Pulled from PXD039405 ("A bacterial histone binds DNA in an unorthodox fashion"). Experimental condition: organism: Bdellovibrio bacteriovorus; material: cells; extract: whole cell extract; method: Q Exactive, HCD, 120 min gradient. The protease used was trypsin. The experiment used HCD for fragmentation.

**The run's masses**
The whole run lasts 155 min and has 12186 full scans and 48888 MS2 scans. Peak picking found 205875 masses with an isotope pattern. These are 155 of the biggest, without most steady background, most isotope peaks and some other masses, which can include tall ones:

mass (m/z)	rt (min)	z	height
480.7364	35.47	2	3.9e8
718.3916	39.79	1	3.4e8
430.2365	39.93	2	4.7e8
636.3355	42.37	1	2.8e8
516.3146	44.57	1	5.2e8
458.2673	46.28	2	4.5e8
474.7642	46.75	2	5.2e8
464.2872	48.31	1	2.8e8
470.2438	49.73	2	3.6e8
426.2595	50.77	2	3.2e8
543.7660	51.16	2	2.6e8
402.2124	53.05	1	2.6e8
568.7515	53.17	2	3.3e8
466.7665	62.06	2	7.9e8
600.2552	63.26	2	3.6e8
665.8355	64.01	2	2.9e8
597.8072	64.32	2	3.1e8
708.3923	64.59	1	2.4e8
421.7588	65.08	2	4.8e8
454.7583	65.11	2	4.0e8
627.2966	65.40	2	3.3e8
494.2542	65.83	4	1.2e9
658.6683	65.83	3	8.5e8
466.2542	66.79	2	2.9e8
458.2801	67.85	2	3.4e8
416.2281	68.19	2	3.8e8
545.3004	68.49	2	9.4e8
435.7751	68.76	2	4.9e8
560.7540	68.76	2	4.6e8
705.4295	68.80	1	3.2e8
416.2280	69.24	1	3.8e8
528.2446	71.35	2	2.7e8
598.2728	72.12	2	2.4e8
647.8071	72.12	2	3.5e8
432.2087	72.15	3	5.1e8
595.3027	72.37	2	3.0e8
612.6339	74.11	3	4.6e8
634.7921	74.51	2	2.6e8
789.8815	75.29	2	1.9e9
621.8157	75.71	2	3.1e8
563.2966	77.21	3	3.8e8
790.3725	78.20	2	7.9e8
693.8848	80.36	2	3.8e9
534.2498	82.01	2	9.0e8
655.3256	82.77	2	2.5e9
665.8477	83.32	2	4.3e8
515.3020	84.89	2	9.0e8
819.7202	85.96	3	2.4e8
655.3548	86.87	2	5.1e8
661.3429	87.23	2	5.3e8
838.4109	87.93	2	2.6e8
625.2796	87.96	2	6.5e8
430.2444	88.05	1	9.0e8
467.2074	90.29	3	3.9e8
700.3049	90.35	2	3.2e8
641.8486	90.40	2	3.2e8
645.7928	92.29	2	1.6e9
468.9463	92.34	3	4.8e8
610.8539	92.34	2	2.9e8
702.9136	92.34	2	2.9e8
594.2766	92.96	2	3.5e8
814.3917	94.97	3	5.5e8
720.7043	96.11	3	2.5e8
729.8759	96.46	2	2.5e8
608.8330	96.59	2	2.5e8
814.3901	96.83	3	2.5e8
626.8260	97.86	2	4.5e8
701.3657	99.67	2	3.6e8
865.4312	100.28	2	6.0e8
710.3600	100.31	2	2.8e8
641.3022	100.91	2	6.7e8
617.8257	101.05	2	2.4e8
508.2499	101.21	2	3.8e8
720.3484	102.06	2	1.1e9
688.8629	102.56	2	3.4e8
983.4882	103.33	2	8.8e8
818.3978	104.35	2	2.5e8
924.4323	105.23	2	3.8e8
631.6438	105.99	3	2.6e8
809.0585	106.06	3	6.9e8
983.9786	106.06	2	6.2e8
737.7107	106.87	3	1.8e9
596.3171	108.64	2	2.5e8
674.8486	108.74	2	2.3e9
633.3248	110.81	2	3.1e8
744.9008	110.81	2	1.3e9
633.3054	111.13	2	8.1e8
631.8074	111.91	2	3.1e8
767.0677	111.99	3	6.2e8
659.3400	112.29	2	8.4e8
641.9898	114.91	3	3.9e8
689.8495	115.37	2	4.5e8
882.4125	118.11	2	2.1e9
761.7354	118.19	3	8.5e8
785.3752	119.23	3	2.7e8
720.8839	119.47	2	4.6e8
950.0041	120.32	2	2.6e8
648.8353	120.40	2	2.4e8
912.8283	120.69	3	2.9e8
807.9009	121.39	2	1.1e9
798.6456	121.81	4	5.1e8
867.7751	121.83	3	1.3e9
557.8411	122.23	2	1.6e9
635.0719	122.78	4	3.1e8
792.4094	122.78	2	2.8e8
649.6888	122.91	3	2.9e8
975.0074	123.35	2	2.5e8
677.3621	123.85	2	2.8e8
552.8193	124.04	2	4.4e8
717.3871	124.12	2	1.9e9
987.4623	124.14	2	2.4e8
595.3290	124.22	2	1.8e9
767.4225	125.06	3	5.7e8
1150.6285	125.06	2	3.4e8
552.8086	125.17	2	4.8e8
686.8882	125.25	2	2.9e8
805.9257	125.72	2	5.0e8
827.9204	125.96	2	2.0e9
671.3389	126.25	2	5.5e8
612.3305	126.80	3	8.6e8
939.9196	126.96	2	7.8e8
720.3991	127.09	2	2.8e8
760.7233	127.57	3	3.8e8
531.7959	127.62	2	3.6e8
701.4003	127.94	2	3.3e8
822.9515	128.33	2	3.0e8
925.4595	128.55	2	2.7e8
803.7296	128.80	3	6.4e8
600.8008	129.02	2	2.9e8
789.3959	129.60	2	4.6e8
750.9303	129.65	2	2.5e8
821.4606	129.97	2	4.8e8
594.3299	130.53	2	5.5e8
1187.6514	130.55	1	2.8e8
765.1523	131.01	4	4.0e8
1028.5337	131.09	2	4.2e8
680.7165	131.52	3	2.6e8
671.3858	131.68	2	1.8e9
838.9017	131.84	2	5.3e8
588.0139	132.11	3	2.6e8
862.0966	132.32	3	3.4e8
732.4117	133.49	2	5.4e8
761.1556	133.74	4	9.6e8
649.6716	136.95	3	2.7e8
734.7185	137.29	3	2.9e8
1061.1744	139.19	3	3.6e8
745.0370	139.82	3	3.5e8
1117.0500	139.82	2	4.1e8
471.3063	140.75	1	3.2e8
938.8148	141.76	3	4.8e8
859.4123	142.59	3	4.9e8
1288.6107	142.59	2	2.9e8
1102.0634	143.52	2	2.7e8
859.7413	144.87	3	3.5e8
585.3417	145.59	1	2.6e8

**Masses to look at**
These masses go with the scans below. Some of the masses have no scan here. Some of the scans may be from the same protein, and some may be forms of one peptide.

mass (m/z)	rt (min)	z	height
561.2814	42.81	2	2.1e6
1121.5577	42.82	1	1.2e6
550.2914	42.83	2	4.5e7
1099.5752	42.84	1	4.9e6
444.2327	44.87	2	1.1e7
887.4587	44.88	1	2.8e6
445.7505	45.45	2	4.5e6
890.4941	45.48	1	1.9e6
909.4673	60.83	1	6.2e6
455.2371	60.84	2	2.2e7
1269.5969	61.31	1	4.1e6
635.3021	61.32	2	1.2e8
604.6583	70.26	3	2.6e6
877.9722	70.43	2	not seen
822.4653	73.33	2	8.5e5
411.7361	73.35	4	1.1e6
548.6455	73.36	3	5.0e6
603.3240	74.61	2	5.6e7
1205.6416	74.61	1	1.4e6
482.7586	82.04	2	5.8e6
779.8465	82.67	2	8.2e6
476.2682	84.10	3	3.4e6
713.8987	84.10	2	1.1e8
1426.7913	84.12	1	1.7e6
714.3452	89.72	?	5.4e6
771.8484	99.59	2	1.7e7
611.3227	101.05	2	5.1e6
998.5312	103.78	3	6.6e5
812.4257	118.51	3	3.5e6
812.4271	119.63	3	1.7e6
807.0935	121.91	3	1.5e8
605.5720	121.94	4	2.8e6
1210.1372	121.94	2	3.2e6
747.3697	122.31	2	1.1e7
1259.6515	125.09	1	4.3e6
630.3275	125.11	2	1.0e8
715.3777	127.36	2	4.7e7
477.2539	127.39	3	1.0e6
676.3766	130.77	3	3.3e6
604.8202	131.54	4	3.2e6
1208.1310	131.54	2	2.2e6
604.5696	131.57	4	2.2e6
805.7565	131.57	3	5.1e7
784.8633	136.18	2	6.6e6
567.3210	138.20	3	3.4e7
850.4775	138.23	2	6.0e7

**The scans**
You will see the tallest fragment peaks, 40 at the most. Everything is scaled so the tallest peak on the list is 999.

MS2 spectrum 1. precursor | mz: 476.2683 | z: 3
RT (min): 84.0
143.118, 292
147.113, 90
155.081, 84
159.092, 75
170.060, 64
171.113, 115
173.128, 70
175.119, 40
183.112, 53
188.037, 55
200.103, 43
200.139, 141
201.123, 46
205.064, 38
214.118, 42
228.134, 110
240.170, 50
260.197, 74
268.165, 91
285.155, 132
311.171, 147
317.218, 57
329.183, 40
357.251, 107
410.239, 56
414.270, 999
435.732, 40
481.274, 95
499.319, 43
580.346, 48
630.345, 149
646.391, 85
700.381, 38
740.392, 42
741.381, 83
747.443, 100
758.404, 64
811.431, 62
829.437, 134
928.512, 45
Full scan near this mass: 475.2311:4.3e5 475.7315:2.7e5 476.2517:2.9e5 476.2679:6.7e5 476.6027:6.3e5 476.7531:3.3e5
Sequences that fit:
#1 AVNLTVAQTDPGIK: firm, 99%
Source protein: Elongation factor P (efp, Q6MKB4)
Peaks accounted for: 143.118 a2 | 147.113 y1 | 155.081 internal PG | 171.113 b2 | 173.128 internal TV-CO | 183.112 internal TV-H2O | 200.103 internal AQ | 200.139 internal NL-CO | 201.123 internal TV | 214.118 internal VN | 228.134 internal NL | 260.197 y2 | 268.165 internal PGI | 285.155 b3 | 311.171 internal NLT-H2O | 317.218 y3 | 329.183 internal NLT | 414.270 y4 | 481.274 b5-H2O | 580.346 b6-H2O | 630.345 y6 | 740.392 y7-H2O | 741.381 y7-NH3 | 758.404 y7 | 811.431 y8-H2O | 829.437 y8 | 928.512 y9
Likely co-fragmented peptide: GM(ox)TFAAPIK, 2+, precursor 476.25. Ions: 205.064 b2 | 357.251 y3 | 499.319 y5 | 646.391 y6 | 747.443 y7

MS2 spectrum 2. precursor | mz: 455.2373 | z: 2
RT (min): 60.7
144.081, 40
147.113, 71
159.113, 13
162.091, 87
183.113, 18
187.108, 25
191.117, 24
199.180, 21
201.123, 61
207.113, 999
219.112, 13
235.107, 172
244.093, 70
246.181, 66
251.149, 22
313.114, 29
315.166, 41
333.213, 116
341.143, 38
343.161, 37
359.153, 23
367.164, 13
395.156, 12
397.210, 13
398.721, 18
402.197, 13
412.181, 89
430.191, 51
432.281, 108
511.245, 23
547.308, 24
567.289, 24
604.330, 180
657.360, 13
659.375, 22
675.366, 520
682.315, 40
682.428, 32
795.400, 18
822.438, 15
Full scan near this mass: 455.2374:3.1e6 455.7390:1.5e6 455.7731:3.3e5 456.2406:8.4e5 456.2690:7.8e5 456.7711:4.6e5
Sequences that fit:
#1 SFAGDVSVK: firm, 99%
Source protein: ATP synthase subunit delta (atpH, Q6MGM4)
Peaks accounted for: 147.113 y1 | 159.113 internal VS-CO | 187.108 internal VS | 191.117 internal FA-CO | 207.113 a2 | 219.112 internal FA | 235.107 b2 | 244.093 internal AGD | 246.181 y2 | 333.213 y3 | 343.161 internal AGDV | 359.153 internal GDVS | 432.281 y4 | 547.308 y5 | 604.330 y6 | 657.360 y7-H2O | 675.366 y7 | 822.438 y8

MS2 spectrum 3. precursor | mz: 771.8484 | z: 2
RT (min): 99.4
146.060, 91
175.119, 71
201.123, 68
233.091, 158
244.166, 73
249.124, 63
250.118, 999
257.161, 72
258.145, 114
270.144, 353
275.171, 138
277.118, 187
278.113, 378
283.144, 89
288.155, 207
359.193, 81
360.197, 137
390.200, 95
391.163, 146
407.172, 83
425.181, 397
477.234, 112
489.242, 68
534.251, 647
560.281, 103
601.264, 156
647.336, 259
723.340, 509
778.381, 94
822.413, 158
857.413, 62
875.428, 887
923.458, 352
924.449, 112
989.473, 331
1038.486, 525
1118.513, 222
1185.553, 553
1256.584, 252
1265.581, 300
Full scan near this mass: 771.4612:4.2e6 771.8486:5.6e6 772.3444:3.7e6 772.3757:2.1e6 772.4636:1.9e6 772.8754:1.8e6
Sequences that fit:
#1 NYFENPMIGSDQK: firm, 99%
Source protein: ATP synthase subunit delta (atpH, Q6MGM4)
Peaks accounted for: 249.124 internal FE-CO | 250.118 a2 | 257.161 y2-H2O | 258.145 y2-NH3 | 275.171 y2 | 277.118 internal FE | 278.113 b2 | 390.200 y3 | 391.163 internal FEN | 407.172 b3-H2O | 425.181 b3 | 477.234 y4 | 534.251 y5 | 601.264 internal PMIGSD | 647.336 y6 | 778.381 y7 | 857.413 y8-H2O | 875.428 y8 | 989.473 y9 | 1118.513 y10 | 1265.581 y11
Likely co-fragmented peptide: SSLAFDTVYAEGQR, 2+, precursor 772.38. Ions: 175.119 y1 | 288.155 b3 | 359.193 b4 | 360.197 y3 | 489.242 y4 | 560.281 y5 | 723.340 y6 | 822.413 y7 | 923.458 y8 | 1038.486 y9 | 1185.553 y10 | 1256.584 y11

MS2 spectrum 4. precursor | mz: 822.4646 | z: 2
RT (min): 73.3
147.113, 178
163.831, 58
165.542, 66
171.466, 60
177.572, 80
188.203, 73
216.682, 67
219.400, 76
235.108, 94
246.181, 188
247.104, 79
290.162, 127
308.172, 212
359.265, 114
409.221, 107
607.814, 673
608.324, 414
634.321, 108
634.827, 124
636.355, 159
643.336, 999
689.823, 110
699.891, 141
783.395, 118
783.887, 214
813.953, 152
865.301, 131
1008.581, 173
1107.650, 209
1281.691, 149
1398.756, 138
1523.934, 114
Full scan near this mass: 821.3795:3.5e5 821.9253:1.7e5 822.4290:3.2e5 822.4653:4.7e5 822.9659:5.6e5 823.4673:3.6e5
Sequences that fit:
#1 GIHTQVHAELQALVK: firm, 99%
Source protein: ATP synthase subunit delta (atpH, Q6MGM4)
Peaks accounted for: 147.113 y1 | 246.181 y2 | 290.162 b3-H2O | 308.172 b3 | 359.265 y3 | 409.221 b4 | 607.814 b11(2+) | 634.827 b12-NH3(2+) | 636.355 b6 | 643.336 b12(2+) | 813.953 precursor-NH3(2+) | 1008.581 y9 | 1107.650 y10 | 1398.756 b13

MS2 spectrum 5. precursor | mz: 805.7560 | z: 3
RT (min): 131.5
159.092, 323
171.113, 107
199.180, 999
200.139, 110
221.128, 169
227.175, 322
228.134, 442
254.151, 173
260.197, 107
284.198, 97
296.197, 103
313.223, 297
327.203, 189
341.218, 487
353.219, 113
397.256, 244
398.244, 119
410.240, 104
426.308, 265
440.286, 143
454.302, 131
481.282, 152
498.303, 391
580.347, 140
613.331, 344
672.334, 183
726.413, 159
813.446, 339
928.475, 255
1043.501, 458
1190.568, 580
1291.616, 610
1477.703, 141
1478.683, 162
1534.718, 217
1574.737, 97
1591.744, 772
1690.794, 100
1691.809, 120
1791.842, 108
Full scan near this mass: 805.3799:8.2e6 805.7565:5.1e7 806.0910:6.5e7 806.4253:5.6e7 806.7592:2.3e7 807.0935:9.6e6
Sequences that fit:
#1 LLGGIVATVGGWTFDDSIDTHLK: firm, 99%
Source protein: ATP synthase subunit delta (atpH, Q6MGM4)
Peaks accounted for: 159.092 imm(W) | 171.113 internal LG | 199.180 a2 | 227.175 b2 | 228.134 internal LGG | 260.197 y2 | 284.198 b3 | 313.223 a4 | 327.203 internal GGIV | 341.218 b4 | 397.256 y3 | 426.308 a5 | 454.302 b5 | 498.303 y4 | 613.331 y5 | 726.413 y6 | 813.446 y7 | 928.475 y8 | 1043.501 y9 | 1190.568 y10 | 1291.616 y11 | 1477.703 y12 | 1534.718 y13 | 1591.744 y14 | 1690.794 y15 | 1691.809 y15+i | 1791.842 y16

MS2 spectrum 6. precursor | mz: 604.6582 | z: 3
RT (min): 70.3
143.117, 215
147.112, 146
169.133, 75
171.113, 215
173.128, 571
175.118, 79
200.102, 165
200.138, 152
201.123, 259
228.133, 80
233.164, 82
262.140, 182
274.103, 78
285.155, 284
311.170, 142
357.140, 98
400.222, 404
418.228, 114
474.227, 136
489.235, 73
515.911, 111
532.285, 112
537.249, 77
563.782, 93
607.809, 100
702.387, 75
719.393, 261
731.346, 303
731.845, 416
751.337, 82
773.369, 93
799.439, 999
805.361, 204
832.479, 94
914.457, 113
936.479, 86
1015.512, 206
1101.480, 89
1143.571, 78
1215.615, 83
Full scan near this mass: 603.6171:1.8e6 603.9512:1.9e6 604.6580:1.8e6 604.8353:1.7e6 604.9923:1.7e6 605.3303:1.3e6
Relative to scan 1, the neutral mass is about 385.17 Da heavier. Shared peaks include that scan's b2 and b3. Moved by the same mass: scan 1's y1 to 532.285 (y4 here), y3 to 702.387 (y6 here), y4 to 799.439 (y7 here), y6 to 1015.512 (y9 here), y7 to 1143.571 (y10 here).
Sequences that fit:
#1 AVNLTVAQTDPGIK(cam)GDR: fair, 70%
#2 another sequence or form: speculative, 30%
Source protein: Elongation factor P (efp, Q6MKB4), if the peptide is right
Peaks accounted for: 143.117 a2 | 171.113 b2 | 173.128 internal TV-CO | 175.118 y1 | 200.102 internal AQ | 200.138 internal NL-CO | 201.123 internal TV | 228.133 internal NL | 285.155 b3 | 400.222 y7(2+) | 532.285 y4 | 563.782 y10-NH3(2+) | 607.809 y11(2+) | 702.387 y6 | 799.439 y7 | 914.457 y8 | 1015.512 y9 | 1143.571 y10

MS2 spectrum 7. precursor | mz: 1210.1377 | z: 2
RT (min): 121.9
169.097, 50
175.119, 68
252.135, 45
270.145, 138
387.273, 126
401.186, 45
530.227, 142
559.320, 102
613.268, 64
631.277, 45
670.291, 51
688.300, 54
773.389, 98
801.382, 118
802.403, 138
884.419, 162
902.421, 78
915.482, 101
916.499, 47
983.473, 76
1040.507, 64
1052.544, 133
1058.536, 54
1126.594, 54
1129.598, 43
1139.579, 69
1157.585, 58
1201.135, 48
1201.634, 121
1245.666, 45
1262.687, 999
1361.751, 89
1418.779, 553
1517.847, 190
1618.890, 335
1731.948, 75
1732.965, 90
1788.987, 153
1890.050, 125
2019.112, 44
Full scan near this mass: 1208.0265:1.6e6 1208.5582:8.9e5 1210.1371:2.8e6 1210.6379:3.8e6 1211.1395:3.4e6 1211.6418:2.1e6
Sequences that fit:
#1 PATMETGLTVGVPLHINEGDVLR: firm, 99%
Source protein: Elongation factor P (efp, Q6MKB4)
Peaks accounted for: 169.097 b2 | 175.119 y1 | 252.135 b3-H2O | 270.145 b3 | 387.273 y3 | 401.186 b4 | 530.227 b5 | 559.320 y5 | 613.268 b6-H2O | 631.277 b6 | 670.291 b7-H2O | 688.300 b7 | 773.389 a8 | 801.382 b8 | 802.403 y7 | 884.419 b9-H2O | 902.421 b9 | 915.482 y8 | 983.473 b10-H2O | 1040.507 b11-H2O | 1052.544 y9 | 1129.598 a12 | 1139.579 b12-H2O | 1157.585 b12 | 1201.135 precursor-H2O(2+) | 1201.634 precursor-NH3(2+) | 1245.666 y11-NH3 | 1262.687 y11 | 1361.751 y12 | 1418.779 y13 | 1517.847 y14 | 1618.890 y15 | 1788.987 y17 | 1890.050 y18 | 2019.112 y19

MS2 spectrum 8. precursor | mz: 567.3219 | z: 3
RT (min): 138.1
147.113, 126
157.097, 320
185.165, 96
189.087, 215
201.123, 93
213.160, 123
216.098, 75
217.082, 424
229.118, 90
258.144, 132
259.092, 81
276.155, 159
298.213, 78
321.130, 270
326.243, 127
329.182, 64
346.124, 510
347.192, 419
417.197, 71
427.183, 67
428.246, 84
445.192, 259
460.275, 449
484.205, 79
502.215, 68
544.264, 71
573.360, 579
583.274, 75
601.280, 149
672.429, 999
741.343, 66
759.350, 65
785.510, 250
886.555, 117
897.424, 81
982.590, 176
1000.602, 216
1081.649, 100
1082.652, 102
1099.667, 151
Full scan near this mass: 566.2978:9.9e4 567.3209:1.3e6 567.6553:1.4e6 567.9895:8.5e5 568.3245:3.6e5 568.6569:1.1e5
Sequences that fit:
#1 GVSEEVVNTLVLLAEK: firm, 99%
Source protein: ATP synthase subunit delta (atpH, Q6MGM4)
Peaks accounted for: 147.113 y1 | 157.097 b2 | 185.165 internal LV-CO | 189.087 internal SE-CO | 201.123 internal EV-CO | 213.160 internal LV | 216.098 internal NT | 217.082 internal SE | 229.118 internal EV | 258.144 y2-H2O | 259.092 internal EE | 276.155 y2 | 298.213 internal LLA | 326.243 internal LVL | 329.182 y3-H2O | 346.124 internal SEE | 347.192 y3 | 428.246 internal VNTL | 445.192 internal VSEE | 460.275 y4 | 484.205 b5-H2O | 502.215 b5 | 573.360 y5 | 583.274 b6-H2O | 601.280 b6 | 672.429 y6 | 785.510 y7 | 886.555 y8 | 897.424 b9-H2O | 982.590 y9-H2O | 1000.602 y9 | 1082.652 y10-NH3 | 1099.667 y10

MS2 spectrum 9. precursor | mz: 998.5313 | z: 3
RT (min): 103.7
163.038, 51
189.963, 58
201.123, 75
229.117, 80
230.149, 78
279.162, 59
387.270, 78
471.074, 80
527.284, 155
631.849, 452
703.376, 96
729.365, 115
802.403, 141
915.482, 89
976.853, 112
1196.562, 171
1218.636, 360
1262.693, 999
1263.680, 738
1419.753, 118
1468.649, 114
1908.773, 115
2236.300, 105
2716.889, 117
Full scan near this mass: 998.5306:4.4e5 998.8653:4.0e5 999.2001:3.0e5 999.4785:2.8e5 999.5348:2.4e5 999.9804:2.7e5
Sequences that fit:
#1 VTGATKPATM(ox)ETGLTVGVPLHINEGDVLR with an M+1 precursor: tentative, 60%
#2 another sequence or form: tentative, 40%
Source protein: Elongation factor P (efp, Q6MKB4), if the peptide is right
Peaks accounted for: 201.123 b2 | 230.149 a3 | 387.270 y3 | 631.849 y11(2+) | 729.365 b15-H2O(2+) | 802.403 y7 | 915.482 y8 | 1262.693 y11

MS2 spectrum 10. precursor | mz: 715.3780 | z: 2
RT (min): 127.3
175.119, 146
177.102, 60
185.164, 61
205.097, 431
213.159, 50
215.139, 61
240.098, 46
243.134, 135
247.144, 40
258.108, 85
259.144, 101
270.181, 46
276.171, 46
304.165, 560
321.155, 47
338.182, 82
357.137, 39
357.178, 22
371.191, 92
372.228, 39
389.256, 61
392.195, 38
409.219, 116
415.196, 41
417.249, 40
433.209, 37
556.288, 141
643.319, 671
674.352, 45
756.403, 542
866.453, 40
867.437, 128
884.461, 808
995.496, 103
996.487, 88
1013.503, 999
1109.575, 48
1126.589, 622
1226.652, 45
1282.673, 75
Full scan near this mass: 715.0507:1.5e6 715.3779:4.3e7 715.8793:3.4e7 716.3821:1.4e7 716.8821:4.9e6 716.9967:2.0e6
Sequences that fit:
#1 FGVLEQISFAYR: firm, 99%
Source protein: ATP synthase subunit delta (atpH, Q6MGM4)
Peaks accounted for: 175.119 y1 | 177.102 a2 | 185.164 internal VL-CO | 205.097 b2 | 213.159 internal VL | 215.139 internal LE-CO | 240.098 internal EQ-H2O | 243.134 internal LE | 258.108 internal EQ | 270.181 internal GVL | 276.171 a3 | 304.165 b3 | 321.155 y2-NH3 | 338.182 y2 | 371.191 internal LEQ | 389.256 a4 | 392.195 y3-NH3 | 409.219 y3 | 417.249 b4 | 556.288 y4 | 643.319 y5 | 674.352 b6 | 756.403 y6 | 866.453 y7-H2O | 867.437 y7-NH3 | 884.461 y7 | 995.496 y8-H2O | 1013.503 y8 | 1126.589 y9 | 1282.673 y11

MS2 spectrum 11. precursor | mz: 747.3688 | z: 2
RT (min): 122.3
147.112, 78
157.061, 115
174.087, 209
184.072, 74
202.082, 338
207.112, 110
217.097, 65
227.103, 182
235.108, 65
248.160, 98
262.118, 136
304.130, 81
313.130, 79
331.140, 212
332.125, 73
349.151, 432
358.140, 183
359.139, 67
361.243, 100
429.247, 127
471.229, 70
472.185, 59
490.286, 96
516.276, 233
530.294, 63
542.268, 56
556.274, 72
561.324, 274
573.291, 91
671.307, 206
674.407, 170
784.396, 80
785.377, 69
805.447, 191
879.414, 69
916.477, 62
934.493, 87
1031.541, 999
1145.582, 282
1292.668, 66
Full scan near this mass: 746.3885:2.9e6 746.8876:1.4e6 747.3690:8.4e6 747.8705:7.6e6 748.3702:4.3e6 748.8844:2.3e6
Sequences that fit:
#1 NSFNPEMIAELTK: firm, 99%
Source protein: Enoyl-CoA hydratase/isomerase family protein (Bd3579, Q6MHG6)
Peaks accounted for: 147.112 y1 | 174.087 a2 | 184.072 b2-H2O | 202.082 b2 | 207.112 internal SF-CO | 217.097 internal SF-H2O | 227.103 internal PE | 235.108 internal SF | 248.160 y2 | 262.118 internal FN | 331.140 b3-H2O | 332.125 b3-NH3 | 349.151 b3 | 358.140 internal PEM | 361.243 y3 | 471.229 internal PEMI | 472.185 internal NPEM | 490.286 y4 | 516.276 y9(2+) | 561.324 y5 | 573.291 y10(2+) | 671.307 internal PEMIAE | 674.407 y6 | 805.447 y7 | 916.477 y8-H2O | 934.493 y8 | 1031.541 y9 | 1145.582 y10 | 1292.668 y11

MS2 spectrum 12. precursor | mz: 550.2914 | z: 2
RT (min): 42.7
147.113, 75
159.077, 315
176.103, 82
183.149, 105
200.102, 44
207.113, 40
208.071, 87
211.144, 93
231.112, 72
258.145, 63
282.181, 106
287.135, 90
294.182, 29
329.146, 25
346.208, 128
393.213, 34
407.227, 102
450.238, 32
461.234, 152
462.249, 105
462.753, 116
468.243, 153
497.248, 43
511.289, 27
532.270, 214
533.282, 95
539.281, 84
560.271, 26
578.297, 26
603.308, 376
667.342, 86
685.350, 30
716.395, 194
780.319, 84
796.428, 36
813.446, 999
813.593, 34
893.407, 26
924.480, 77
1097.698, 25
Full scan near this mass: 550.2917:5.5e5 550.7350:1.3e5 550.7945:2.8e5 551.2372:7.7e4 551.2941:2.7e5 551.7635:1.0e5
Sequences that fit:
#1 SAQPLAADAQK: firm, 99%
Source protein: ATP synthase subunit delta (atpH, Q6MGM4)
Peaks accounted for: 147.113 y1 | 159.077 b2 | 183.149 internal PL-CO | 200.102 internal AQ | 211.144 internal PL | 258.145 y2-NH3 | 282.181 internal PLA | 287.135 b3 | 329.146 internal AADA | 346.208 y3 | 407.227 y8(2+) | 461.234 y4 | 462.249 y9-H2O(2+) | 462.753 y9-H2O(2+)+i | 468.243 internal PLAAD | 532.270 y5 | 539.281 internal PLAADA | 603.308 y6 | 716.395 y7 | 796.428 y8-NH3 | 813.446 y8 | 924.480 y9-NH3

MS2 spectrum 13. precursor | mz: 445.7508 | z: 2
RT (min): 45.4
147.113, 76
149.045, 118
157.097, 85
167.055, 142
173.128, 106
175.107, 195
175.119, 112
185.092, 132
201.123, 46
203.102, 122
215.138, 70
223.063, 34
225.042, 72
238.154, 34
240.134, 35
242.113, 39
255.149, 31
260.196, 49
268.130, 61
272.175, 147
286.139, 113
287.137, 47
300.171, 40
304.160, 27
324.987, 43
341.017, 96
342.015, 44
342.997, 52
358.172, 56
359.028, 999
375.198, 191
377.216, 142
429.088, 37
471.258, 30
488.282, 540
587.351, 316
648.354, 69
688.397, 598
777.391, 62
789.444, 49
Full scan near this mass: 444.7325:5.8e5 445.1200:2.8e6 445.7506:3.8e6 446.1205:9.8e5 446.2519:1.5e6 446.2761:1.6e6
Sequences that fit:
#1 TTTVIAER: firm, 99%
Source protein: Enoyl-CoA hydratase/isomerase family protein (Bd3579, Q6MHG6)
Peaks accounted for: 173.128 internal TV-CO | 175.107 a2 | 175.119 y1 | 185.092 b2-H2O | 201.123 internal TV | 203.102 b2 | 286.139 b3-H2O | 287.137 y2-NH3 | 304.160 y2 | 358.172 y3-NH3 | 375.198 y3 | 471.258 y4-NH3 | 488.282 y4 | 688.397 y6 | 789.444 y7

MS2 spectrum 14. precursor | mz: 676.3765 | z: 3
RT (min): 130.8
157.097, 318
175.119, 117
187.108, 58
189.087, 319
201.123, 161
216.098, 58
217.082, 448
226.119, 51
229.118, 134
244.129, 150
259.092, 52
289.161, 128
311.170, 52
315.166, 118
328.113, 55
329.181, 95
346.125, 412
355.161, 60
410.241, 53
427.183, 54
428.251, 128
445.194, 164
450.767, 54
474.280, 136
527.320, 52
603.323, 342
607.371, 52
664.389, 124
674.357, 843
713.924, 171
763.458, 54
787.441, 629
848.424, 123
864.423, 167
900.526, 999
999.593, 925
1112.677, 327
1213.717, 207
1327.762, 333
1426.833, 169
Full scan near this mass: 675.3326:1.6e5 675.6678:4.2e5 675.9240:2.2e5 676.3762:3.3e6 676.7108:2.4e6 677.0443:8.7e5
Compared with scan 8, the neutral mass is about 327.16 Da heavier. Recurring here: scan 8's b2. Shifted by that mass: that scan's y1 to 474.280 (y3 here), y2 to 603.323 (y4 here), y3 to 674.357 (y5 here), y4 to 787.441 (y6 here), y5 to 900.526 (y7 here).
Sequences that fit:
#1 GVSEEVVNTLVLLAEK(cam)NR: good, 90%
Source protein: ATP synthase subunit delta (atpH, Q6MGM4)
Peaks accounted for: 157.097 b2 | 175.119 y1 | 187.108 internal VS | 189.087 internal SE-CO | 201.123 internal EV-CO | 216.098 internal NT | 217.082 internal SE | 226.119 b3-H2O | 229.118 internal EV | 244.129 b3 | 259.092 internal EE | 289.161 y2 | 311.170 internal NTL-H2O | 315.166 internal EK(cam) | 328.113 internal SEE-H2O | 329.181 internal NTL | 346.125 internal SEE | 355.161 b4-H2O | 428.251 internal VNTL | 445.194 internal VSEE | 450.767 y7(2+) | 474.280 y3 | 603.323 y4 | 607.371 y10(2+) | 664.389 y11(2+) | 674.357 y5 | 713.924 y12(2+) | 763.458 y13(2+) | 787.441 y6 | 900.526 y7 | 999.593 y8 | 1112.677 y9 | 1213.717 y10 | 1327.762 y11 | 1426.833 y12

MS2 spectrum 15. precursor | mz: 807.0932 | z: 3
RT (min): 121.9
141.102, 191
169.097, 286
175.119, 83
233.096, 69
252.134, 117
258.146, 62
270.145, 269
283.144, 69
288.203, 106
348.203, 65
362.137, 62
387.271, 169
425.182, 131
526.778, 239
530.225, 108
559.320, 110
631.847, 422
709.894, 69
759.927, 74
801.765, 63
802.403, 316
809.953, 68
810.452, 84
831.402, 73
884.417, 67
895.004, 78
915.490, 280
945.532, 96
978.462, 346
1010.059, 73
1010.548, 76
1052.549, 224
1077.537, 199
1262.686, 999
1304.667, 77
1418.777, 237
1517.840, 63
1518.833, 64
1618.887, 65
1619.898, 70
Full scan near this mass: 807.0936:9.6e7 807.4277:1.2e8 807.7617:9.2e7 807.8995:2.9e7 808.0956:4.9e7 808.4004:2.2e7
Same neutral mass as scan 7, in a different charge state and at about the same time. The peaks in common include that scan's y5, y7, y8, y9, y11, y13, y14 and y15.
Sequences that fit:
#1 PATMETGLTVGVPLHINEGDVLR: firm, 99%
Source protein: Elongation factor P (efp, Q6MKB4)
Peaks accounted for: 141.102 a2 | 169.097 b2 | 175.119 y1 | 233.096 internal TM | 252.134 b3-H2O | 258.146 internal TVG | 270.145 b3 | 288.203 y2 | 348.203 internal PLH | 362.137 internal TME | 387.271 y3 | 526.778 y9(2+) | 530.225 b5 | 559.320 y5 | 631.847 y11(2+) | 709.894 y13(2+) | 802.403 y7 | 809.953 y15(2+) | 810.452 y15(2+)+i | 884.417 b9-H2O | 895.004 y17(2+) | 915.490 y8 | 945.532 y18(2+) | 1052.549 y9 | 1262.686 y11 | 1418.777 y13 | 1517.840 y14 | 1518.833 y14+i | 1618.887 y15 | 1619.898 y15+i

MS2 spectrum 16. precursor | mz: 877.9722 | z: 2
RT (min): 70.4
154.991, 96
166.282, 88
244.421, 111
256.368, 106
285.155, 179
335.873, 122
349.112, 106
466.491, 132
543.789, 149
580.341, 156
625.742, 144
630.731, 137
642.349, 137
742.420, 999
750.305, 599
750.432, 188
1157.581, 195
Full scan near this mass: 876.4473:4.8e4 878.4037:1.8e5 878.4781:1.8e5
Compared with scan 1, this peptide measures about 328.15 Da heavier. Recurring here: scan 1's b3. Shifted by that mass: that scan's y4 to 742.420 (y7 here), y8 to 1157.581 (y11 here).
Sequences that fit:
#1 AVNLTVAQTDPGIKGDR: good, 85%
#2 another sequence or form: speculative, 15%
Source protein: Elongation factor P (efp, Q6MKB4)
Peaks accounted for: 285.155 b3 | 543.789 y10(2+) | 580.341 b6-H2O | 742.420 y7 | 1157.581 y11

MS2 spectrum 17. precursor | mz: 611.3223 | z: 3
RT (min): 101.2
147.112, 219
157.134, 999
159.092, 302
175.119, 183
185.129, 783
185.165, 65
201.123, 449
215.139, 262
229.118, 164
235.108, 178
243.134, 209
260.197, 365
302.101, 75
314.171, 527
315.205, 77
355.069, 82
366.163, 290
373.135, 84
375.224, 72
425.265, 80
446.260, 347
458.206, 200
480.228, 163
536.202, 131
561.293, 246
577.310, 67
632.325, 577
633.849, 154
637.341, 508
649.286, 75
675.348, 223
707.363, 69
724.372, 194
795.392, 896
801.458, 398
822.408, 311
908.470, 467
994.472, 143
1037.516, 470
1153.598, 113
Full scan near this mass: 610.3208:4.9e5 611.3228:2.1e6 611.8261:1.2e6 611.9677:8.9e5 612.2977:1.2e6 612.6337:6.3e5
Sequences that fit: unknown

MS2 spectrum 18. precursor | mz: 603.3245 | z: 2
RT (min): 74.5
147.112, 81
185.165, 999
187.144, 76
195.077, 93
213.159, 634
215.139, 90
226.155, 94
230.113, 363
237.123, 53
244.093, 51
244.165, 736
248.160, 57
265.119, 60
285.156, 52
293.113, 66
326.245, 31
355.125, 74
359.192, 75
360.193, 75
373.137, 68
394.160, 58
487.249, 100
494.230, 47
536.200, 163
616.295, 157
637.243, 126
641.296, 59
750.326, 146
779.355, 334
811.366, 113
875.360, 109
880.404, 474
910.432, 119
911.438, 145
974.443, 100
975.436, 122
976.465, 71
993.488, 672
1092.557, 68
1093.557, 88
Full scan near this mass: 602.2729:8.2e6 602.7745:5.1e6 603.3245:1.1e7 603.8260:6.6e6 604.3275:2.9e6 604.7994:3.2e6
Sequences that fit:
#1 IVLTYEQDPK: firm, 99%
Source protein: ATP synthase subunit delta (atpH, Q6MGM4)
Peaks accounted for: 147.112 y1 | 185.165 a2 | 187.144 internal LT-CO | 213.159 b2 | 215.139 internal LT | 226.155 y2-H2O | 237.123 internal TY-CO | 244.093 internal QD | 244.165 y2 | 265.119 internal TY | 293.113 internal YE | 326.245 b3 | 355.125 internal EQD-H2O | 359.192 y3 | 373.137 internal EQD | 394.160 internal TYE | 487.249 y4 | 536.200 internal YEQD | 616.295 y5 | 779.355 y6 | 880.404 y7 | 976.465 y8-NH3 | 993.488 y8 | 1092.557 y9 | 1093.557 y9+i

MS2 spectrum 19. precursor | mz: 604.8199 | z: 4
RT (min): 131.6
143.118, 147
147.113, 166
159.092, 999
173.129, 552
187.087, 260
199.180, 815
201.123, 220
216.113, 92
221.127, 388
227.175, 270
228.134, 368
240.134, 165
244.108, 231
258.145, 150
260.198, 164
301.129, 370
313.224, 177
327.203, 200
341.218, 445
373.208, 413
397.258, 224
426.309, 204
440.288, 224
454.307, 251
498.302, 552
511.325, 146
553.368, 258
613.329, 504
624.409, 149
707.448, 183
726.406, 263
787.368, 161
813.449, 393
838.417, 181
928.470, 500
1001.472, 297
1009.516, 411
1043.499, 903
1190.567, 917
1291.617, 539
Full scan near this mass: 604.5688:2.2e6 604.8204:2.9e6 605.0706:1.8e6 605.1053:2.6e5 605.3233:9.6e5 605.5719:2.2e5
Sequences that fit:
#1 LLGGIVATVGGWTFDDSIDTHLK with an M+1 precursor: firm, 99%
Source protein: ATP synthase subunit delta (atpH, Q6MGM4)
Peaks accounted for: 147.113 y1 | 159.092 imm(W) | 173.129 internal TV-CO | 199.180 a2 | 201.123 internal TV | 216.113 internal GW-CO | 227.175 b2 | 228.134 internal LGG | 240.134 internal TVG-H2O | 244.108 internal GW | 258.145 internal TVG | 260.198 y2 | 301.129 internal GGW | 313.224 a4 | 327.203 internal GGIV | 341.218 b4 | 397.258 y3 | 426.309 a5 | 454.307 b5 | 498.302 y4 | 553.368 b6 | 613.329 y5 | 624.409 b7 | 707.448 b8-H2O | 726.406 y6 | 787.368 y14-H2O(2+) | 813.449 y7 | 928.470 y8 | 1043.499 y9 | 1190.567 y10 | 1291.617 y11

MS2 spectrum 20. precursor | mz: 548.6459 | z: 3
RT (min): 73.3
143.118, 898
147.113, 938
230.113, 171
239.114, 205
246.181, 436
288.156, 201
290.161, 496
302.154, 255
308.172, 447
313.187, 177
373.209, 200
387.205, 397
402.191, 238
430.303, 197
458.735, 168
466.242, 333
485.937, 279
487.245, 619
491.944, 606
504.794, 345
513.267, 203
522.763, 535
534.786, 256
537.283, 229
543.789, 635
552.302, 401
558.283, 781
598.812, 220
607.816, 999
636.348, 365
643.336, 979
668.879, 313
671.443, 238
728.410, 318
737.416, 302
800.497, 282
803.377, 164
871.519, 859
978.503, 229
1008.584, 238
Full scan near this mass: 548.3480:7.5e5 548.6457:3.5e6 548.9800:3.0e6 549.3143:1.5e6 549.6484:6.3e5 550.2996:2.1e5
Same neutral mass as scan 4, at another charge and at about the same time. Shared peaks include that scan's b3, b6, b11(2+), b12(2+), y1, y2 and y9.
Sequences that fit:
#1 GIHTQVHAELQALVK: firm, 99%
Source protein: ATP synthase subunit delta (atpH, Q6MGM4)
Peaks accounted for: 143.118 a2 | 147.113 y1 | 230.113 internal TQ | 239.114 internal HT | 246.181 y2 | 290.161 b3-H2O | 308.172 b3 | 313.187 internal LQA | 387.205 b7(2+) | 430.303 y4 | 466.242 internal HTQV | 487.245 b9(2+) | 491.944 y13(3+) | 504.794 y9(2+) | 534.786 b10-H2O(2+) | 537.283 b5 | 543.789 b10(2+) | 598.812 b11-H2O(2+) | 607.816 b11(2+) | 636.348 b6 | 643.336 b12(2+) | 668.879 y12(2+) | 671.443 y6 | 728.410 y13-H2O(2+) | 737.416 y13(2+) | 871.519 y8 | 1008.584 y9

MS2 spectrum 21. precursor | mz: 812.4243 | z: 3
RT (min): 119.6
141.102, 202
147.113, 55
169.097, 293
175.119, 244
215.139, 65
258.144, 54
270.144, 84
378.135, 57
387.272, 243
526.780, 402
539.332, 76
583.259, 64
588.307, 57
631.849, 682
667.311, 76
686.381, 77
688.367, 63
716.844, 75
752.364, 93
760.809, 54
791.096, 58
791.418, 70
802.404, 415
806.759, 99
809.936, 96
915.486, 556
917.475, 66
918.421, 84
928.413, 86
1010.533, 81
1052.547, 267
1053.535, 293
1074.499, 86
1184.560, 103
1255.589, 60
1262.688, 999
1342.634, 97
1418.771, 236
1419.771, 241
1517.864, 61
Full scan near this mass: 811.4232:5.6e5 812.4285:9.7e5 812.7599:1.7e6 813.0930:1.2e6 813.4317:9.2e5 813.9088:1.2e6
Compared with scan 7, this peptide measures about 15.99 Da heavier. Recurring here: scan 7's y1, y3, y7, y8, y9, y11, y13 and y14. Shifted by that mass: scan 7's b9 to 918.421.
Sequences that fit:
#1 PATM(ox)ETGLTVGVPLHINEGDVLR: firm, 99%
Source protein: Elongation factor P (efp, Q6MKB4)
Peaks accounted for: 141.102 a2 | 169.097 b2 | 175.119 y1 | 215.139 internal LT | 258.144 internal TVG | 270.144 b3 | 378.135 internal TM(ox)E | 387.272 y3 | 526.780 y9(2+) | 631.849 y11(2+) | 688.367 y6 | 791.096 precursor-CH4SO(3+) | 802.404 y7 | 806.759 precursor-NH3(3+) | 809.936 y15(2+) | 915.486 y8 | 918.421 b9 | 1052.547 y9 | 1074.499 b11 | 1262.688 y11 | 1418.771 y13 | 1419.771 y13+i | 1517.864 y14

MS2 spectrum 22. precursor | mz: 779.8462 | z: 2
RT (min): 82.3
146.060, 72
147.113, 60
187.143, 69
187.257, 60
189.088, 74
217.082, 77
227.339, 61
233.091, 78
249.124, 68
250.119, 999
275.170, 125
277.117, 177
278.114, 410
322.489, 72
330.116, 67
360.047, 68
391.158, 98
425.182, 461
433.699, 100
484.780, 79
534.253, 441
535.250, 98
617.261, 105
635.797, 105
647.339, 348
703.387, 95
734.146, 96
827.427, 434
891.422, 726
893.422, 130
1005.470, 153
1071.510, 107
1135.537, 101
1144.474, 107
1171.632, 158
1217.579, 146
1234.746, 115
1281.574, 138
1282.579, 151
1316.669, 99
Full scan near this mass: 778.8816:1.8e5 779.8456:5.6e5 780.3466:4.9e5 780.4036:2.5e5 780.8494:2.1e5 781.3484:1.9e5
Relative to scan 3, this peptide measures about 16.00 Da heavier. Shared peaks include scan 3's b2, b3, y2, y5 and y6. Shifted by that mass: scan 3's y8 to 891.422, y9 to 1005.470, y11 to 1281.574.
Sequences that fit:
#1 NYFENPM(ox)IGSDQK: firm, 99%
Source protein: ATP synthase subunit delta (atpH, Q6MGM4)
Peaks accounted for: 147.113 y1 | 249.124 internal FE-CO | 250.119 a2 | 275.170 y2 | 277.117 internal FE | 278.114 b2 | 425.182 b3 | 534.253 y5 | 617.261 internal PM(ox)IGSD | 647.339 y6 | 827.427 y8-CH4SO | 891.422 y8 | 1005.470 y9 | 1217.579 y11-CH4SO | 1281.574 y11 | 1282.579 y11+i

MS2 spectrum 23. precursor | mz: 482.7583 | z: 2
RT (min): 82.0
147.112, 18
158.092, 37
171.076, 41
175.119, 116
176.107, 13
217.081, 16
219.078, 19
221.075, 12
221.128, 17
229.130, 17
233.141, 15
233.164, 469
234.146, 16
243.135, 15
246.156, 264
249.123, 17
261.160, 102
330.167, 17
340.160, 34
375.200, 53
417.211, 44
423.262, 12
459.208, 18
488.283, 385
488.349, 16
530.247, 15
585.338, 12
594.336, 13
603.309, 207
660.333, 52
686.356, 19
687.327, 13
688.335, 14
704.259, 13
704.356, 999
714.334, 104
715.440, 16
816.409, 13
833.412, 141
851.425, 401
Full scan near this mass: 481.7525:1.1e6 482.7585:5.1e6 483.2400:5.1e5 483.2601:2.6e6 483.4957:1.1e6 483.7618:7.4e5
Sequences that fit:
#1 IFTDLEAR: firm, 99%
Source protein: Enoyl-CoA hydratase/isomerase family protein (Bd3579, Q6MHG6)
Peaks accounted for: 158.092 y1-NH3 | 175.119 y1 | 217.081 internal TD | 221.128 internal FT-CO | 229.130 y2-NH3 | 233.164 a2 | 243.135 internal LE | 246.156 y2 | 249.123 internal FT | 261.160 b2 | 330.167 internal TDL | 375.200 y3 | 417.211 y7-H2O(2+) | 459.208 internal TDLE | 488.283 y4 | 603.309 y5 | 687.327 y6-NH3 | 704.356 y6 | 833.412 y7-H2O | 851.425 y7

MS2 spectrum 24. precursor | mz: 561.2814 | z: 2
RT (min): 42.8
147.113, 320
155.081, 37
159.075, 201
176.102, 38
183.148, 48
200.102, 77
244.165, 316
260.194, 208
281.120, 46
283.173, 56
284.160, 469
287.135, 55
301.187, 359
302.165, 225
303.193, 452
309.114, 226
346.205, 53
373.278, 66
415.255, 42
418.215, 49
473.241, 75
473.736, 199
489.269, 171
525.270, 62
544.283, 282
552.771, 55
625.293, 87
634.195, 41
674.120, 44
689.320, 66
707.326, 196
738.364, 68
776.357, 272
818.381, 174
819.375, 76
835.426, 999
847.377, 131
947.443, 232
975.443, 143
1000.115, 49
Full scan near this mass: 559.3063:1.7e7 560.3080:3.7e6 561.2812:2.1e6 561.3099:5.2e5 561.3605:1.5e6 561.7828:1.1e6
Against scan 12, the neutral mass is about 21.98 Da heavier. Recurring here: scan 12's b2, b3, y1 and y3. Shifted by that mass, divided by the ion's charge: scan 12's y6 to 625.293, y7 to 738.364, y8 to 835.426, y8(2+) to 418.215.
Sequences that fit:
#1 SAQPLAADAQK plus a sodium ion in place of a proton (+21.982 Da), site not determined: good, 90%
Source protein: ATP synthase subunit delta (atpH, Q6MGM4)
Peaks accounted for: 147.113 y1 | 159.075 b2 | 200.102 internal AQ | 287.135 b3 | 346.205 y3 | 418.215 y8(2+) | 473.241 y9-H2O(2+) | 473.736 y9-NH3(2+) | 552.771 precursor-NH3(2+) | 625.293 y6 | 738.364 y7 | 776.357 b8 | 818.381 y8-NH3 | 835.426 y8 | 847.377 b9 | 975.443 b10

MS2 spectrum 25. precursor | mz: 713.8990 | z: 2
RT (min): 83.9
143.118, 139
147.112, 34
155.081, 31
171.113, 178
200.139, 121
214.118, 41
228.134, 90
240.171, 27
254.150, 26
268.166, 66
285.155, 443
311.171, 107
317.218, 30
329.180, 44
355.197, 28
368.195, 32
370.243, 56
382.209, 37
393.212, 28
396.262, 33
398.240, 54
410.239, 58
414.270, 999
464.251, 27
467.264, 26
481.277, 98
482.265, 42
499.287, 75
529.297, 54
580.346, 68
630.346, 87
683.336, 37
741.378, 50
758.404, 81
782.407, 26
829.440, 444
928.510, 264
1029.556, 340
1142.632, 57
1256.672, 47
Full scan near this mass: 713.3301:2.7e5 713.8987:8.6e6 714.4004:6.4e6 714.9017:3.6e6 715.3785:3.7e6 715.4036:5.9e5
The same neutral mass as scan 1, at another charge and at about the same time. The peaks in common include that scan's b3, y1, y3, y4, y6, y7, y8 and y9.
Sequences that fit:
#1 AVNLTVAQTDPGIK: firm, 99%
Source protein: Elongation factor P (efp, Q6MKB4)
Peaks accounted for: 143.118 a2 | 147.112 y1 | 155.081 internal PG | 171.113 b2 | 200.139 internal NL-CO | 214.118 internal VN | 228.134 internal NL | 268.166 internal PGI | 285.155 b3 | 311.171 internal NLT-H2O | 317.218 y3 | 329.180 internal NLT | 370.243 a4 | 396.262 y4-H2O | 398.240 b4 | 414.270 y4 | 481.277 b5-H2O | 482.265 b5-NH3 | 499.287 b5 | 529.297 y5 | 580.346 b6-H2O | 630.346 y6 | 741.378 y7-NH3 | 758.404 y7 | 829.440 y8 | 928.510 y9 | 1029.556 y10 | 1142.632 y11 | 1256.672 y12

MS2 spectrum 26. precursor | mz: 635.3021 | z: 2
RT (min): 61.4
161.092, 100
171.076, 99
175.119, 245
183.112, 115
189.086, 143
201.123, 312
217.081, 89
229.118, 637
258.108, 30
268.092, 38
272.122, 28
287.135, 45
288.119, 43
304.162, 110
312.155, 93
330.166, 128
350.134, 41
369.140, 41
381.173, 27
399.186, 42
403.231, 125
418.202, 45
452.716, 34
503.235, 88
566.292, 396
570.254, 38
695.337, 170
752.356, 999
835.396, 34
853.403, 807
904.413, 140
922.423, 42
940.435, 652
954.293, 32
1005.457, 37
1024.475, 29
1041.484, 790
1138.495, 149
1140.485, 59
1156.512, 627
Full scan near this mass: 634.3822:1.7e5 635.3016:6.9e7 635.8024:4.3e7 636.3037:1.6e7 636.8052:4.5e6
Sequences that fit:
#1 IDTSTGEYVER: firm, 99%
Source protein: Elongation factor P (efp, Q6MKB4)
Peaks accounted for: 161.092 internal TS-CO | 171.076 internal TS-H2O | 175.119 y1 | 189.086 internal TS | 201.123 a2 | 217.081 internal DT | 229.118 b2 | 287.135 y2-NH3 | 288.119 internal TGE | 304.162 y2 | 312.155 b3-H2O | 330.166 b3 | 350.134 internal GEY | 399.186 b4-H2O | 403.231 y3 | 418.202 y7-H2O(2+) | 566.292 y4 | 695.337 y5 | 752.356 y6 | 835.396 y7-H2O | 853.403 y7 | 922.423 y8-H2O | 940.435 y8 | 1041.484 y9 | 1138.495 y10-H2O | 1156.512 y10

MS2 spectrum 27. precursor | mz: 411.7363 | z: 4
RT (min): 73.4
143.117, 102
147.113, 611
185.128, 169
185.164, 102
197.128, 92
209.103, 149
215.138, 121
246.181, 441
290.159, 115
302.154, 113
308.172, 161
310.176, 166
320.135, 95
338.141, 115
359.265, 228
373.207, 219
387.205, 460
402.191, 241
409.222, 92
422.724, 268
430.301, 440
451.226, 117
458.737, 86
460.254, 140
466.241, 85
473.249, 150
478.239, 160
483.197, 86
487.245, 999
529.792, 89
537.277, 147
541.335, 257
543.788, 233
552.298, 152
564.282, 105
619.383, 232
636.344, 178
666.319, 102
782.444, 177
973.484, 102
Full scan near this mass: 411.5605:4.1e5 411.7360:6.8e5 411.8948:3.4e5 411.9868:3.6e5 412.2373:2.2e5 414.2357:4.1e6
The same neutral mass as scan 20, in a different charge state and at about the same time. The peaks in common include that scan's b5, b6, b7(2+), b9(2+), b10(2+), y1, y2 and y4.
Sequences that fit:
#1 GIHTQVHAELQALVK: firm, 99%
Source protein: ATP synthase subunit delta (atpH, Q6MGM4)
Peaks accounted for: 143.117 a2 | 147.113 y1 | 185.128 internal AL | 209.103 internal HA | 246.181 y2 | 290.159 b3-H2O | 308.172 b3 | 359.265 y3 | 387.205 b7(2+) | 409.222 b4 | 422.724 b8(2+) | 430.301 y4 | 451.226 internal HAEL | 466.241 internal HTQV | 478.239 b9-H2O(2+) | 487.245 b9(2+) | 537.277 b5 | 541.335 y5-NH3 | 543.788 b10(2+) | 636.344 b6 | 973.484 b9

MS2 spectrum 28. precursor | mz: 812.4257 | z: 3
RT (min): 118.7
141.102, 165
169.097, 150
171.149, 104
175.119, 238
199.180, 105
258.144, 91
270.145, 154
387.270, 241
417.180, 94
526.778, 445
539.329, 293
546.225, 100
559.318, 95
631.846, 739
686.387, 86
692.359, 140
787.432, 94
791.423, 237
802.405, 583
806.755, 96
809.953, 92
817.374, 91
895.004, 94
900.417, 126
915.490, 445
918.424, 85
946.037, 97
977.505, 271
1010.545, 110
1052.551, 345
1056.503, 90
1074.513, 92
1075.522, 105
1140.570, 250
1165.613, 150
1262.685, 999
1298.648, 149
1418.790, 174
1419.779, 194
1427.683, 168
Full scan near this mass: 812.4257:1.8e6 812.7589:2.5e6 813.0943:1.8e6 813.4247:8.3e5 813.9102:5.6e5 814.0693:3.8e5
The same precursor as scan 21. Shared peaks include that scan's y7, y8, y9, y9(2+), y11, y11(2+), y13 and y15(2+).
Sequences that fit:
#1 PATM(ox)ETGLTVGVPLHINEGDVLR: firm, 99%
Source protein: Elongation factor P (efp, Q6MKB4)
Peaks accounted for: 141.102 a2 | 169.097 b2 | 175.119 y1 | 258.144 internal TVG | 270.145 b3 | 387.270 y3 | 417.180 b4 | 526.778 y9(2+) | 546.225 b5 | 559.318 y5 | 631.846 y11(2+) | 802.405 y7 | 806.755 precursor-NH3(3+) | 809.953 y15(2+) | 817.374 b8 | 895.004 y17(2+) | 900.417 b9-H2O | 915.490 y8 | 918.424 b9 | 1052.551 y9 | 1056.503 b11-H2O | 1074.513 b11 | 1075.522 b11+i | 1262.685 y11 | 1418.790 y13

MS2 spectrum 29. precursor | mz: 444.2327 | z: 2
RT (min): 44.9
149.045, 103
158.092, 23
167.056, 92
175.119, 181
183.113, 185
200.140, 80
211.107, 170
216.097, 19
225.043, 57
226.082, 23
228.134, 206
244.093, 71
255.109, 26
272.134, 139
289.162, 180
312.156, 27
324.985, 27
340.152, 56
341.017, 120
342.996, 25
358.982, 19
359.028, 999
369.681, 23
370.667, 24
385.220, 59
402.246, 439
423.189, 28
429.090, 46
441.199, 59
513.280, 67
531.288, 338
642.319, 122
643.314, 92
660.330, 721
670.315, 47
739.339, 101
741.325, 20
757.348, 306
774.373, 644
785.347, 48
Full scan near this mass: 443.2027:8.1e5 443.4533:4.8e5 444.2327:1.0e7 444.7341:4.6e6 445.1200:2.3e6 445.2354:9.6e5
Sequences that fit:
#1 LNEELNR: firm, 99%
Source protein: ATP synthase subunit delta (atpH, Q6MGM4)
Peaks accounted for: 158.092 y1-NH3 | 175.119 y1 | 200.140 a2 | 211.107 b2-NH3 | 216.097 internal NE-CO | 226.082 internal NE-H2O | 228.134 b2 | 244.093 internal NE | 272.134 y2-NH3 | 289.162 y2 | 340.152 b3-NH3 | 385.220 y3-NH3 | 402.246 y3 | 513.280 y4-H2O | 531.288 y4 | 642.319 y5-H2O | 660.330 y5 | 757.348 y6-NH3 | 774.373 y6

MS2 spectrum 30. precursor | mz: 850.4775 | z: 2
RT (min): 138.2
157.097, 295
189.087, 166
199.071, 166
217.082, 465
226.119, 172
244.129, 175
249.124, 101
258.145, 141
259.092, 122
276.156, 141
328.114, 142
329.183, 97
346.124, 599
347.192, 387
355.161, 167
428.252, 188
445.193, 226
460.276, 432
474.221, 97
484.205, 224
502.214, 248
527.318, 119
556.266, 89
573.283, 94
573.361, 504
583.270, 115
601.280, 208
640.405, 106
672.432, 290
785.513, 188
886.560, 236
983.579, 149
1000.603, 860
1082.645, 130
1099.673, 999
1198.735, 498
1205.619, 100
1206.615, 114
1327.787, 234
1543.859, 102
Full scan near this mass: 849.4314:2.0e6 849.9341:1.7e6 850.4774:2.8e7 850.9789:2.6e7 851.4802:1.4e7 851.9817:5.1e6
Same neutral mass as scan 8, at another charge and at about the same time. Recurring here: scan 8's y3, y4, y5, y6, y7, y8, y9 and y10.
Sequences that fit:
#1 GVSEEVVNTLVLLAEK: firm, 99%
Source protein: ATP synthase subunit delta (atpH, Q6MGM4)
Peaks accounted for: 157.097 b2 | 189.087 internal SE-CO | 199.071 internal SE-H2O | 217.082 internal SE | 226.119 b3-H2O | 244.129 b3 | 258.145 y2-H2O | 259.092 internal EE | 276.156 y2 | 328.114 internal SEE-H2O | 329.183 y3-H2O | 346.124 internal SEE | 347.192 y3 | 355.161 b4-H2O | 428.252 internal VNTL | 445.193 internal VSEE | 460.276 y4 | 474.221 a5 | 484.205 b5-H2O | 502.214 b5 | 573.283 a6 | 573.361 y5 | 583.270 b6-H2O | 601.280 b6 | 672.432 y6 | 785.513 y7 | 886.560 y8 | 983.579 y9-NH3 | 1000.603 y9 | 1082.645 y10-NH3 | 1099.673 y10 | 1198.735 y11 | 1327.787 y12 | 1543.859 y14

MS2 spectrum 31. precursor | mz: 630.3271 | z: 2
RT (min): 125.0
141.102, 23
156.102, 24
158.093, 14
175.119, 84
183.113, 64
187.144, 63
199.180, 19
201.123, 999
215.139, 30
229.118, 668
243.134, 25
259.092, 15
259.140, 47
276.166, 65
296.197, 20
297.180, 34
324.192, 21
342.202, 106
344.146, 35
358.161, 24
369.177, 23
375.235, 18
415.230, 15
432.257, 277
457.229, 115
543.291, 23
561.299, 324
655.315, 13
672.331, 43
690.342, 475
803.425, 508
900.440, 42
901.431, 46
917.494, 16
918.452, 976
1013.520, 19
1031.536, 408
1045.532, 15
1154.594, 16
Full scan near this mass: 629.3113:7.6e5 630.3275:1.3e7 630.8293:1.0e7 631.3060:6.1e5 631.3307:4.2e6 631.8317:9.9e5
Sequences that fit:
#1 DLLDLEEGVTR: firm, 99%
Source protein: ATP synthase subunit delta (atpH, Q6MGM4)
Peaks accounted for: 158.093 y1-NH3 | 175.119 y1 | 201.123 a2 | 215.139 internal LE-CO | 229.118 b2 | 243.134 internal LE | 259.092 internal EE | 259.140 y2-NH3 | 276.166 y2 | 324.192 b3-H2O | 342.202 b3 | 358.161 internal DLE | 375.235 y3 | 415.230 y4-NH3 | 432.257 y4 | 457.229 b4 | 543.291 y5-H2O | 561.299 y5 | 672.331 y6-H2O | 690.342 y6 | 803.425 y7 | 900.440 y8-H2O | 901.431 y8-NH3 | 918.452 y8 | 1013.520 y9-H2O | 1031.536 y9

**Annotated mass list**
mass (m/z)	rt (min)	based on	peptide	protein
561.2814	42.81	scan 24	SAQPLAADAQK plus a sodium ion in place of a proton (+21.982 Da), site not determined	atpH
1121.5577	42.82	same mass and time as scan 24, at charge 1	SAQPLAADAQK and a sodium ion in place of a proton (+21.982 Da), position not fixed by the fragments	atpH
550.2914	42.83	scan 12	SAQPLAADAQK	atpH
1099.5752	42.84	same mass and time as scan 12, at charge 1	SAQPLAADAQK	atpH
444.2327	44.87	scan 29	LNEELNR	atpH
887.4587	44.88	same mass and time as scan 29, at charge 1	LNEELNR	atpH
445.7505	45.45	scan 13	TTTVIAER	Enoyl-CoA hydratase/isomerase family protein (Q6MHG6)
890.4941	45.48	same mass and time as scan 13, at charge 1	TTTVIAER	Enoyl-CoA hydratase/isomerase family protein (Q6MHG6)
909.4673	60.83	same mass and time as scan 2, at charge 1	SFAGDVSVK	atpH
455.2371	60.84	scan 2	SFAGDVSVK	atpH
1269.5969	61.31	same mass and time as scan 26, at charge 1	IDTSTGEYVER	efp
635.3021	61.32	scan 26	IDTSTGEYVER	efp
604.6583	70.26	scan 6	AVNLTVAQTDPGIK(cam)GDR (uncertain)	efp, if the peptide is right
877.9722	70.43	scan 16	AVNLTVAQTDPGIKGDR	efp
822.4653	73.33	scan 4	GIHTQVHAELQALVK	atpH
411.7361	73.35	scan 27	GIHTQVHAELQALVK	atpH
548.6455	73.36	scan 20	GIHTQVHAELQALVK	atpH
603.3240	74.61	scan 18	IVLTYEQDPK	atpH
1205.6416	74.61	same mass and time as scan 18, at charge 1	IVLTYEQDPK	atpH
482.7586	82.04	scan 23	IFTDLEAR	Enoyl-CoA hydratase/isomerase family protein (Q6MHG6)
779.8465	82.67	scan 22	NYFENPM(ox)IGSDQK	atpH
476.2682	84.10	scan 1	AVNLTVAQTDPGIK	efp
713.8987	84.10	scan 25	AVNLTVAQTDPGIK	efp
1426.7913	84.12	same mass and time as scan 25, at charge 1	AVNLTVAQTDPGIK	efp
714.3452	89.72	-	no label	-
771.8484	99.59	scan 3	NYFENPMIGSDQK	atpH
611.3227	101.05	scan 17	no label	-
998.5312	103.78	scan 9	VTGATKPATM(ox)ETGLTVGVPLHINEGDVLR with an M+1 precursor (uncertain)	efp, if the peptide is right
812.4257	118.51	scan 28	PATM(ox)ETGLTVGVPLHINEGDVLR	efp
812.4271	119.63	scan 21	PATM(ox)ETGLTVGVPLHINEGDVLR	efp
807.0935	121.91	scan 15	PATMETGLTVGVPLHINEGDVLR	efp
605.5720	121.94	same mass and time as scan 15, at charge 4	PATMETGLTVGVPLHINEGDVLR	efp
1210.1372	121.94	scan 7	PATMETGLTVGVPLHINEGDVLR	efp
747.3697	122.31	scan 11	NSFNPEMIAELTK	Enoyl-CoA hydratase/isomerase family protein (Q6MHG6)
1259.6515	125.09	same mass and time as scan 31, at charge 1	DLLDLEEGVTR	atpH
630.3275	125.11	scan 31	DLLDLEEGVTR	atpH
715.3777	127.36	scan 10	FGVLEQISFAYR	atpH
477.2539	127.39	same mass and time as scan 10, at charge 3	FGVLEQISFAYR	atpH
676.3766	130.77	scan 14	GVSEEVVNTLVLLAEK(cam)NR	atpH
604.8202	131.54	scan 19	LLGGIVATVGGWTFDDSIDTHLK with an M+1 precursor	atpH
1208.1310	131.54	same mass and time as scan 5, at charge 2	LLGGIVATVGGWTFDDSIDTHLK	atpH
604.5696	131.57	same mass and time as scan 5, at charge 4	LLGGIVATVGGWTFDDSIDTHLK	atpH
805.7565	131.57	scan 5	LLGGIVATVGGWTFDDSIDTHLK	atpH
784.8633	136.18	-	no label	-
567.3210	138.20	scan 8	GVSEEVVNTLVLLAEK	atpH
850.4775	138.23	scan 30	GVSEEVVNTLVLLAEK	atpH

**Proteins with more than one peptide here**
- Scans 1, 7, 15, 16, 21, 25, 26 and 28: 4 peptides of Elongation factor P (efp, Q6MKB4). These scans cover residues 128-144 and 151-184 of its 188 residues. Scans 6 and 9 may belong here too.
- Scans 2, 3, 4, 5, 8, 10, 12, 14, 18, 19, 20, 22, 24, 27, 29, 30 and 31: 11 peptides of ATP synthase subunit delta (atpH, Q6MGM4). These scans cover residues 22-58, 70-110, 115-125, 139-171 and 173-179 of its 182 residues.
- Scans 11, 13 and 23: 3 peptides of Enoyl-CoA hydratase/isomerase family protein (Bd3579, Q6MHG6). These scans cover residues 24-44 and 228-235 of its 259 residues.